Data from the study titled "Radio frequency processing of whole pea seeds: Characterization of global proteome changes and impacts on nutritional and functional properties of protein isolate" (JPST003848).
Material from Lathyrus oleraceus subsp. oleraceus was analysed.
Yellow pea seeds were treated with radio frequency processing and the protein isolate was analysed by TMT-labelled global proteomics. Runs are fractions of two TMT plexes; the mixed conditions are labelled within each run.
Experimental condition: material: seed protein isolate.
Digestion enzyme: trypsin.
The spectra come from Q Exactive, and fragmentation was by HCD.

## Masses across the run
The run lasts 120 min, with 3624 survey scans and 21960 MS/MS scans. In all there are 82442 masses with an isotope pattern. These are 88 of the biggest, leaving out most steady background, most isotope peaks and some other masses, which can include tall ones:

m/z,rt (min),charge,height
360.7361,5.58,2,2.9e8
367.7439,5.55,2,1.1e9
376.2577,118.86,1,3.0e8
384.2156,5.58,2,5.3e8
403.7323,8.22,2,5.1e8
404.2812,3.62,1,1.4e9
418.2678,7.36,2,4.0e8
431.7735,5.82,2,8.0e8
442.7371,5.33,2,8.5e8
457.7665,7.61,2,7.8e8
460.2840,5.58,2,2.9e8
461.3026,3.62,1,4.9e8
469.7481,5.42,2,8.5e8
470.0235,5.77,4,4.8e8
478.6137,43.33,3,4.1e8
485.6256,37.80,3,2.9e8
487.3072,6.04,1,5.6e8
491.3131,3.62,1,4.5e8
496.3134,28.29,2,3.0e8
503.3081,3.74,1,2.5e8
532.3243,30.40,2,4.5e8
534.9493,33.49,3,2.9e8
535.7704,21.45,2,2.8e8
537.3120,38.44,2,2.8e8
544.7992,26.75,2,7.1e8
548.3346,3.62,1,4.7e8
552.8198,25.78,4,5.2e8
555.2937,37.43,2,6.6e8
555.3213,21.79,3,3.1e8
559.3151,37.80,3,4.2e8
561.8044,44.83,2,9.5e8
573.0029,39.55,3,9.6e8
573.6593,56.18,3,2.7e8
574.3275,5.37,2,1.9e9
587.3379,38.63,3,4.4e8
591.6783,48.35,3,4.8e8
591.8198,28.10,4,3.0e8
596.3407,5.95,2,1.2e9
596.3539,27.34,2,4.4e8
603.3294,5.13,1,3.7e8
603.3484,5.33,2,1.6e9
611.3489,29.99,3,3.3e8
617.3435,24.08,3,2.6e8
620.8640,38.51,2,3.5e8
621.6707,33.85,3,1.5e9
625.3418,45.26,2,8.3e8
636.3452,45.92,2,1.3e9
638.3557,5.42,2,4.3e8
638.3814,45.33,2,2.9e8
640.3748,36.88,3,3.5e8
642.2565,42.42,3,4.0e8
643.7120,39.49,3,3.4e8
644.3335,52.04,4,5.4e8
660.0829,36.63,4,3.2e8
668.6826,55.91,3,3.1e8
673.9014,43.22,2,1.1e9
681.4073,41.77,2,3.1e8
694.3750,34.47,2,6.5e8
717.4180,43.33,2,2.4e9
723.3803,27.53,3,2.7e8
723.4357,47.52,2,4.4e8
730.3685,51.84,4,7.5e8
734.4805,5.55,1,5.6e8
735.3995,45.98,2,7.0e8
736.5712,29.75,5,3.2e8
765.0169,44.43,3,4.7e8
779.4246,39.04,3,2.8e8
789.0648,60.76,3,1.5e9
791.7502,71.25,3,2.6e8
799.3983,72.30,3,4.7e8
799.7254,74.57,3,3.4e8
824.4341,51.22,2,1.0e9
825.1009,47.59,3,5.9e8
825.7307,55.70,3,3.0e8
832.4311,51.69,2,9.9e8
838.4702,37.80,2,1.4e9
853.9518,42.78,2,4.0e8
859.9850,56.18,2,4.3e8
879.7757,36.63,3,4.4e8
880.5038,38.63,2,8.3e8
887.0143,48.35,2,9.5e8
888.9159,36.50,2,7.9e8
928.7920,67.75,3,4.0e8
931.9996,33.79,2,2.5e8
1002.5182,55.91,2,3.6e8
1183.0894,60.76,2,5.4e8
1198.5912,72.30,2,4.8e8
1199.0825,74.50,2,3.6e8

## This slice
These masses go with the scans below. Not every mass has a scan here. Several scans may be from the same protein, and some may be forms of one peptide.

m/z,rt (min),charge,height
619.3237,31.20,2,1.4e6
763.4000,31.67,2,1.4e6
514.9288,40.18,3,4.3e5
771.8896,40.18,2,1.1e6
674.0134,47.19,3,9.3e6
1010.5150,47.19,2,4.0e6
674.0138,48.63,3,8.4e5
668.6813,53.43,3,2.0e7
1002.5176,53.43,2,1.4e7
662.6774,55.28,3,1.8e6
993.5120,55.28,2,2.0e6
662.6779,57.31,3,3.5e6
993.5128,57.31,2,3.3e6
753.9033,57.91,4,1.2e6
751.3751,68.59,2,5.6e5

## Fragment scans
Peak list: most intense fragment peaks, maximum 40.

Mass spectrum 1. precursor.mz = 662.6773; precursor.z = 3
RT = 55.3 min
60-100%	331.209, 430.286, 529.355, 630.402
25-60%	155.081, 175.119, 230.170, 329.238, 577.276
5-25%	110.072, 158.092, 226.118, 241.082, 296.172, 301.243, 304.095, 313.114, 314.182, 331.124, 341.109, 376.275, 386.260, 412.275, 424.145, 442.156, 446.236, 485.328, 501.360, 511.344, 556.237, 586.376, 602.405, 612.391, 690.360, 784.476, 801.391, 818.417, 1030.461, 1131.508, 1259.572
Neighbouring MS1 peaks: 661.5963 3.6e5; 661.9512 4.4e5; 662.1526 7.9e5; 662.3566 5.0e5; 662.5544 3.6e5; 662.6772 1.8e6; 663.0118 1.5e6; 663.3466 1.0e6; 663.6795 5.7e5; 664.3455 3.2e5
Candidates, best first:
- [TMT6plex]-VTVTPGATD[Dehydrated]DQIMDGVR, probability 45%
- [TMT6plex]-VTVTPGATDD[Dehydrated]QIMDGVR, probability 35%
- [TMT6plex]-VTVTPGAT[Dehydrated]DDQIMDGVR, probability 5%
Too few site-determining ions to place the modification firmly.
From: Albumin-2 (P08688)
Assignments for the first candidate:
ion	m/z
PG internal	155.081
y(1)-NH3+	158.092
y(1)+	175.119
PGA internal	226.118
cleaved tag	230.170
a(1)+	301.243
MDG internal	304.095
y(3)-NH3+	314.182
b(1)+	329.238
y(3)+	331.209
D[Dehydrated]DQ internal	341.109
b(2)-H2O+	412.275
b(2)+	430.286
TD[Dehydrated]DQ internal	442.156
y(4)+	446.236
a(3)+	501.360
b(3)-H2O+	511.344
b(3)+	529.355
y(5)+	577.276
a(4)+	602.405
b(4)-H2O+	612.391
b(4)+	630.402
y(6)+	690.360
b(6)+	784.476
y(7)-NH3+	801.391
y(7)+	818.417
y(9)+	1030.461
y(10)+	1131.508
y(12)+	1259.572

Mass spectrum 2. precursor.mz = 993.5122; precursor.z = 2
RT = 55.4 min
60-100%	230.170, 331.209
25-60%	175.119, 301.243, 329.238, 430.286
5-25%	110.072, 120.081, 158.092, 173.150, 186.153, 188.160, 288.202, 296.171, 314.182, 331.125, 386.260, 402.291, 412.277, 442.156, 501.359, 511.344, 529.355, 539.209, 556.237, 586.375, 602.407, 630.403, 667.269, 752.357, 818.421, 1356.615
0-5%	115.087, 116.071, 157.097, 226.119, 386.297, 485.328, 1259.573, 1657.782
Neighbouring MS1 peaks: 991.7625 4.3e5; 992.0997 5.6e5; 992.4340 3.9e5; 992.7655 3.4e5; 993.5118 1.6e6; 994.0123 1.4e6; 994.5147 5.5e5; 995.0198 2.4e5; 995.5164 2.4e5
Candidates, best first:
- [TMT6plex]-VTVTPGATD[Dehydrated]DQIMDGVR, probability 30%
- [TMT6plex]-VTVTPGATDD[Dehydrated]QIMDGVR, probability 30%
- [TMT6plex]-VTVTPGAT[Dehydrated]DDQIMDGVR, probability 25%
Too few site-determining ions to place the modification firmly.
From: Albumin-2 (P08688)
Assignments for the first candidate:
ion	m/z
GV internal	157.097
y(1)-NH3+	158.092
y(1)+	175.119
PGA internal	226.119
cleaved tag	230.170
a(1)+	301.243
y(3)-NH3+	314.182
b(1)+	329.238
y(3)+	331.209
a(2)+	402.291
b(2)-H2O+	412.277
b(2)+	430.286
TD[Dehydrated]DQ internal	442.156
a(3)+	501.359
b(3)-H2O+	511.344
b(3)+	529.355
PGATD[Dehydrated]D internal	539.209
a(4)+	602.407
b(4)+	630.403
y(7)+	818.421
y(12)+	1259.573
y(13)+	1356.615
y(16)+	1657.782

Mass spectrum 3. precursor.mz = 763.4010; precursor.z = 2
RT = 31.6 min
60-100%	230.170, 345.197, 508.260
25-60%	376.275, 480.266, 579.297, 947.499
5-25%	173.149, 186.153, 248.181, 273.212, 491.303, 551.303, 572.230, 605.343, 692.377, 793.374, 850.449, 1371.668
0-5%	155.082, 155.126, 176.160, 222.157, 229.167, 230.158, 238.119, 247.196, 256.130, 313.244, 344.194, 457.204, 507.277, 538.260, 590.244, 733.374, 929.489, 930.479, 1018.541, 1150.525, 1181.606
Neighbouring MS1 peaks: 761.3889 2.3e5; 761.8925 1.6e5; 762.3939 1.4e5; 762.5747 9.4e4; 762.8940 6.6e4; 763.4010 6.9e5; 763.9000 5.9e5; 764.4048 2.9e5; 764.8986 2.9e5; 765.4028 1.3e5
Candidates, best first:
- [TMT6plex]-DYAPGTSNDK[TMT6plex], probability 99%
From: Albumin-2 (P08688)
Assignments:
ion	m/z
PG internal	155.082
cleaved tag	230.170
PGT-H2O internal	238.119
PGT internal	256.130
b(1)+	345.197
y(1)+	376.275
PGTSN internal	457.204
a(2)+	480.266
y(2)+	491.303
b(2)+	508.260
a(3)+	551.303
PGTSND internal	572.230
b(3)+	579.297
y(3)+	605.343
y(4)+	692.377
b(5)+	733.374
y(6)+	850.449
y(7)-H2O+	929.489
y(7)-NH3+	930.479
y(7)+	947.499
y(8)+	1018.541
b(9)+	1150.525
y(9)+	1181.606

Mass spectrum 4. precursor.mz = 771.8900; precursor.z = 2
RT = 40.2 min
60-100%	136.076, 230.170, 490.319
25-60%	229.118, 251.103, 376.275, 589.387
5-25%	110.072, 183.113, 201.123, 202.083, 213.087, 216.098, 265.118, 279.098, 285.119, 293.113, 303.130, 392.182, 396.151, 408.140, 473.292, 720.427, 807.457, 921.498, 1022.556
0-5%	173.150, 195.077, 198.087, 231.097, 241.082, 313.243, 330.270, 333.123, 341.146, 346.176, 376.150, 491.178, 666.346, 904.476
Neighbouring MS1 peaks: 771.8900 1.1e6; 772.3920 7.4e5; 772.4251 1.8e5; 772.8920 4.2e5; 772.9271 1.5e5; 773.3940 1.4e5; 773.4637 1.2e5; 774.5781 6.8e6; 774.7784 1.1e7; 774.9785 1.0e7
Candidates, best first:
- IDYETNSMVNK[TMT6plex], probability 99%
From: Albumin-2 (P08688)
Assignments:
ion	m/z
imm. Y	136.076
TN-H2O internal	198.087
a(2)+	201.123
NS internal	202.083
ET-H2O internal	213.087
TN internal	216.098
b(2)+	229.118
cleaved tag	230.170
ET internal	231.097
DY-CO internal	251.103
YE-CO internal	265.118
DY internal	279.098
TNS-H2O internal	285.119
YE internal	293.113
TNS internal	303.130
NSM internal	333.123
y(1)+	376.275
b(3)+	392.182
DYE internal	408.140
y(2)-NH3+	473.292
y(2)+	490.319
y(3)+	589.387
y(4)+	720.427
y(5)+	807.457
y(6)-NH3+	904.476
y(6)+	921.498
y(7)+	1022.556

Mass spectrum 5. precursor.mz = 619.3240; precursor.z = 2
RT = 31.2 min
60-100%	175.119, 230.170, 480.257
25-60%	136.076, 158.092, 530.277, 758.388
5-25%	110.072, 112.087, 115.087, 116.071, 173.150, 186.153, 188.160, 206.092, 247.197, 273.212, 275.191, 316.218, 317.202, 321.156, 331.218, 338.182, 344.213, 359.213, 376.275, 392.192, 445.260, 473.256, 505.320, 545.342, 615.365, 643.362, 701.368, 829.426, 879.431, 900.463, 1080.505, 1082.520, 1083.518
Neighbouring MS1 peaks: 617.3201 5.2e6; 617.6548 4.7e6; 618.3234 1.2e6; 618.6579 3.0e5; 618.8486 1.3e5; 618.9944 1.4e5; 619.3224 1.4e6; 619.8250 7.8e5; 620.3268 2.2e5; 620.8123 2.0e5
Candidates, best first:
- [TMT6plex]-ENGIDAAYR, probability 99%
From: Albumin-2 (P08688)
Assignments:
ion	m/z
imm. R-NH3	112.087
imm. Y	136.076
y(1)-NH3+	158.092
y(1)+	175.119
cleaved tag	230.170
y(2)-NH3+	321.156
a(1)+	331.218
y(2)+	338.182
b(1)+	359.213
y(3)-NH3+	392.192
a(2)+	445.260
b(2)+	473.256
y(4)+	480.257
b(3)+	530.277
a(4)+	615.365
b(4)+	643.362
b(5)+	758.388
b(6)+	829.426
y(8)+	879.431
b(7)+	900.463

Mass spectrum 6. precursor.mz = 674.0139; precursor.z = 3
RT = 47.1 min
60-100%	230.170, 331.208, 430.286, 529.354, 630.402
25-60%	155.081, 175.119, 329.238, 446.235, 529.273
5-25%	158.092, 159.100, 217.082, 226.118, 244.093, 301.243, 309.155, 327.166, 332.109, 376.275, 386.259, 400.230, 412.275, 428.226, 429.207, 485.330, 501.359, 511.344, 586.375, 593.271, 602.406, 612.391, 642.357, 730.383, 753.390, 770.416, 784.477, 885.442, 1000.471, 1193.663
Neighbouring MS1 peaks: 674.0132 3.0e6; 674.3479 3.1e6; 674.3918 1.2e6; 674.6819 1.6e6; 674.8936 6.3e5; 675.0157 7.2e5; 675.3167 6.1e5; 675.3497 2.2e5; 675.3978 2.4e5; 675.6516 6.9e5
Candidates, best first:
- [TMT6plex]-VTVTPGATDDQIM[Oxidation]DGVR, probability 99%
From: Albumin-2 (P08688)
Assignments:
ion	m/z
PG internal	155.081
y(1)-NH3+	158.092
y(1)+	175.119
TD internal	217.082
PGA internal	226.118
cleaved tag	230.170
DQ internal	244.093
a(1)+	301.243
TPGA internal	327.166
b(1)+	329.238
y(3)+	331.208
TDD internal	332.109
b(2)-H2O+	412.275
y(4)-H2O+	428.226
y(4)-NH3+	429.207
b(2)+	430.286
y(4)+	446.235
a(3)+	501.359
b(3)-H2O+	511.344
y(5)-CH4SO+	529.273
b(3)+	529.354
y(5)+	593.271
a(4)+	602.406
b(4)-H2O+	612.391
b(4)+	630.402
y(6)-CH4SO+	642.357
y(7)-CH4SO+	770.416
b(6)+	784.477
y(8)-CH4SO+	885.442
y(9)-CH4SO+	1000.471

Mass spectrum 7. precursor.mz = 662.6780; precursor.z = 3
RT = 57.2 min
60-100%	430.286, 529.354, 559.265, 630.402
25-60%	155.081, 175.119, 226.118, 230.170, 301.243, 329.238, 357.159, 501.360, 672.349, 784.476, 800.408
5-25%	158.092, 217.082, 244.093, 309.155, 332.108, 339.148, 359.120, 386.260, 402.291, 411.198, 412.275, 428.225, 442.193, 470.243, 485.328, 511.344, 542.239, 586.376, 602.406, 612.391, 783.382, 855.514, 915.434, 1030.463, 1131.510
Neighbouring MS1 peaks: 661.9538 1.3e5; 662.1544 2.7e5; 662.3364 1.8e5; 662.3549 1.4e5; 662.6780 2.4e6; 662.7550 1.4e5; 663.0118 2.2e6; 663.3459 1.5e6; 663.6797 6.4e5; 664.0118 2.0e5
Compared with scan 6, the neutral mass is about 34.01 Da lighter. Recurring here: scan 6's b(1)+, b(2)+, b(3)+, b(4)+, b(6)+ and y(1)+. Moved by the same mass: that scan's y(5)+ to 559.265.
Candidates, best first:
- [TMT6plex]-VTVTPGATDDQIMD[Dehydrated]GVR, probability 85%
From: Albumin-2 (P08688)
Assignments:
ion	m/z
PG internal	155.081
y(1)-NH3+	158.092
y(1)+	175.119
TD internal	217.082
PGA internal	226.118
cleaved tag	230.170
DQ internal	244.093
a(1)+	301.243
b(1)+	329.238
TDD internal	332.108
DDQ internal	359.120
a(2)+	402.291
y(4)-NH3+	411.198
b(2)-H2O+	412.275
y(4)+	428.225
b(2)+	430.286
PGATD internal	442.193
a(3)+	501.360
b(3)-H2O+	511.344
b(3)+	529.354
y(5)-NH3+	542.239
y(5)+	559.265
a(4)+	602.406
b(4)-H2O+	612.391
b(4)+	630.402
y(6)+	672.349
y(7)-NH3+	783.382
b(6)+	784.476
y(7)+	800.408
b(7)+	855.514
y(8)+	915.434
y(9)+	1030.463
y(10)+	1131.510

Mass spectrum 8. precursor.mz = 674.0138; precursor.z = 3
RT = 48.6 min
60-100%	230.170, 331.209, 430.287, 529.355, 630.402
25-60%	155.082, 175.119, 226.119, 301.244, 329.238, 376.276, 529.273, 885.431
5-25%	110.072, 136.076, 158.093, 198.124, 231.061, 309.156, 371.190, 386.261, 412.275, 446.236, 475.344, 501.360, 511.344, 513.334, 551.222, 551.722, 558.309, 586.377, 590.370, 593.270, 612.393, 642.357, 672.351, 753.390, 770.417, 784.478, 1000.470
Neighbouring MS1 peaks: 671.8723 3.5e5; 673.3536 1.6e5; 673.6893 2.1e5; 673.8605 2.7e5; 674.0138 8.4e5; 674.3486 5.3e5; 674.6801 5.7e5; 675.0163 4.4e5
Same precursor as scan 6, but 2 min later. The peaks in common include scan 6's b(2)+, b(3)+, b(4)+, b(6)+, y(1)+, y(3)+, y(4)+ and y(5)+.
Candidates, best first:
- [TMT6plex]-VTVTPGATDDQIM[Oxidation]DGVR, probability 99%
From: Albumin-2 (P08688)
Assignments:
ion	m/z
PG internal	155.082
y(1)-NH3+	158.093
y(1)+	175.119
PGA internal	226.119
cleaved tag	230.170
DD internal	231.061
a(1)+	301.244
b(1)+	329.238
y(3)+	331.209
b(2)-H2O+	412.275
b(2)+	430.287
y(4)+	446.236
a(3)+	501.360
b(3)-H2O+	511.344
y(5)-CH4SO+	529.273
b(3)+	529.355
y(5)+	593.270
b(4)-H2O+	612.393
b(4)+	630.402
y(6)-CH4SO+	642.357
y(7)-CH4SO+	770.417
b(6)+	784.478
y(9)-CH4SO+	1000.470

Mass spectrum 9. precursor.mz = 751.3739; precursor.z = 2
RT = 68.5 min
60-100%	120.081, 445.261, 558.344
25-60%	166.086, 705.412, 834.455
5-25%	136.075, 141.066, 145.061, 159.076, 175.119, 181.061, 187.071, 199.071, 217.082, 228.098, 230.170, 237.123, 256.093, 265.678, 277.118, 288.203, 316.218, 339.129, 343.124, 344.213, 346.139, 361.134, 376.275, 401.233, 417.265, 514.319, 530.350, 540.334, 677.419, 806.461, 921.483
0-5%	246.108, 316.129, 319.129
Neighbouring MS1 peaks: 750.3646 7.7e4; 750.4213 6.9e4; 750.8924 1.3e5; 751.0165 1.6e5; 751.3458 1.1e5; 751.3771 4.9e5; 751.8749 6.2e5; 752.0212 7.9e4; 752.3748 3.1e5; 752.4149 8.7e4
Candidates, best first:
- [TMT6plex]-NTIFESGTDAAF, probability 99%
From: Albumin-2 (P08688)
Assignments:
ion	m/z
imm. F	120.081
GT-H2O internal	141.066
SG internal	145.061
GT internal	159.076
y(1)+	166.086
DA internal	187.071
ES-H2O internal	199.071
ES internal	217.082
SGT-H2O internal	228.098
cleaved tag	230.170
y(2)+	237.123
SGT internal	246.108
FE internal	277.118
a(1)+	316.218
b(1)+	344.213
SGTD internal	361.134
a(2)+	417.265
b(2)+	445.261
a(3)+	530.350
b(3)-H2O+	540.334
b(3)+	558.344
a(4)+	677.419
b(4)+	705.412
a(5)+	806.461
b(5)+	834.455
b(6)+	921.483

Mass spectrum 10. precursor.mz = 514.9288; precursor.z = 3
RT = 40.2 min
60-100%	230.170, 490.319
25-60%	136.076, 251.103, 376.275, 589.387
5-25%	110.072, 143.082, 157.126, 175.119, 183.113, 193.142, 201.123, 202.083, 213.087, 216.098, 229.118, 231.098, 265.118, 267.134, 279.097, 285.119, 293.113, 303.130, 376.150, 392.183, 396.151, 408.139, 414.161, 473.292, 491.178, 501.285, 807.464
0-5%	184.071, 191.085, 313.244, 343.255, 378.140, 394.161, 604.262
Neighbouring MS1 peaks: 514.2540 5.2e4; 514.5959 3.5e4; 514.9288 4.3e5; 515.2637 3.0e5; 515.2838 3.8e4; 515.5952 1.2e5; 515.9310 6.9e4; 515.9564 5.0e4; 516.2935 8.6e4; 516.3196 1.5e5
Same neutral mass as scan 4, at another charge and at about the same time. Recurring here: scan 4's b(2)+, b(3)+, y(1)+, y(2)+, y(3)+ and y(5)+.
Candidates, best first:
- IDYETNSMVNK[TMT6plex], probability 99%
From: Albumin-2 (P08688)
Assignments:
ion	m/z
imm. Y	136.076
NS-H2O internal	184.071
a(2)+	201.123
NS internal	202.083
ET-H2O internal	213.087
TN internal	216.098
b(2)+	229.118
cleaved tag	230.170
ET internal	231.098
DY-CO internal	251.103
YE-CO internal	265.118
DY internal	279.097
TNS-H2O internal	285.119
YE internal	293.113
TNS internal	303.130
YET-H2O internal	376.150
y(1)+	376.275
b(3)+	392.183
YET internal	394.161
DYE internal	408.139
y(2)-NH3+	473.292
y(2)+	490.319
y(3)+	589.387
b(5)-H2O+	604.262
y(5)+	807.464

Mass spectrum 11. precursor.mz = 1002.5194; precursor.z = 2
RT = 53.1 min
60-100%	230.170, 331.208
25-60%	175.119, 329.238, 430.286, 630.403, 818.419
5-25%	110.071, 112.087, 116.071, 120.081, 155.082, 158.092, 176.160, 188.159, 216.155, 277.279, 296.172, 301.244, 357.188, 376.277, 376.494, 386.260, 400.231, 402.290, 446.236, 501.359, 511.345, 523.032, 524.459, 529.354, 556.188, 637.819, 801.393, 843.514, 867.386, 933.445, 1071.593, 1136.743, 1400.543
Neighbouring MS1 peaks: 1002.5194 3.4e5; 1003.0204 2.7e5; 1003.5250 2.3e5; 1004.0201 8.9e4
Compared with scan 8, the neutral mass is about 16.00 Da lighter. Recurring here: that scan's b(1)+, b(2)+, b(3)+, b(4)+, y(1)+, y(3)+ and y(4)+.
Candidates, best first:
- [TMT6plex]-VTVTPGATDDQIMDGVR, probability 99%
From: Albumin-2 (P08688)
Assignments:
ion	m/z
imm. R-NH3	112.087
PG internal	155.082
y(1)-NH3+	158.092
y(1)+	175.119
cleaved tag	230.170
a(1)+	301.244
b(1)+	329.238
y(3)+	331.208
a(2)+	402.290
b(2)+	430.286
y(4)+	446.236
a(3)+	501.359
b(3)-H2O+	511.345
b(3)+	529.354
b(4)+	630.403
y(7)-NH3+	801.393
y(7)+	818.419
y(8)+	933.445
b(9)+	1071.593

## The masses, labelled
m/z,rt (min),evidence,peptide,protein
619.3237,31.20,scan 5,[TMT6plex]-ENGIDAAYR,Albumin-2 (P08688)
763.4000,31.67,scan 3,[TMT6plex]-DYAPGTSNDK[TMT6plex],Albumin-2 (P08688)
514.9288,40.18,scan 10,IDYETNSMVNK[TMT6plex],Albumin-2 (P08688)
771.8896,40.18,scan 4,IDYETNSMVNK[TMT6plex],Albumin-2 (P08688)
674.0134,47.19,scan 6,[TMT6plex]-VTVTPGATDDQIM[Oxidation]DGVR,Albumin-2 (P08688)
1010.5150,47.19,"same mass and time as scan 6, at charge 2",[TMT6plex]-VTVTPGATDDQIM[Oxidation]DGVR,Albumin-2 (P08688)
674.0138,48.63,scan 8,[TMT6plex]-VTVTPGATDDQIM[Oxidation]DGVR,Albumin-2 (P08688)
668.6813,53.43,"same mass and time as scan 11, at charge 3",[TMT6plex]-VTVTPGATDDQIMDGVR,Albumin-2 (P08688)
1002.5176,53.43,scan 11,[TMT6plex]-VTVTPGATDDQIMDGVR,Albumin-2 (P08688)
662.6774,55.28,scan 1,[TMT6plex]-VTVTPGATD[Dehydrated]DQIMDGVR (site uncertain),Albumin-2 (P08688)
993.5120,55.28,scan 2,[TMT6plex]-VTVTPGATD[Dehydrated]DQIMDGVR (site uncertain),Albumin-2 (P08688)
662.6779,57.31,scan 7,[TMT6plex]-VTVTPGATDDQIMD[Dehydrated]GVR,Albumin-2 (P08688)
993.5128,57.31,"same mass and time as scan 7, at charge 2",[TMT6plex]-VTVTPGATDDQIMD[Dehydrated]GVR,Albumin-2 (P08688)
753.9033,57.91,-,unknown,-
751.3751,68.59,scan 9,[TMT6plex]-NTIFESGTDAAF,Albumin-2 (P08688)

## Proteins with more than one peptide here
- Scans 1, 2, 3, 4, 5, 6, 7, 8, 9, 10 and 11: 5 peptides of Albumin-2 (P08688). These scans cover residues 31-40, 118-126, 144-154, 168-179 and 198-214 of its 231 residues.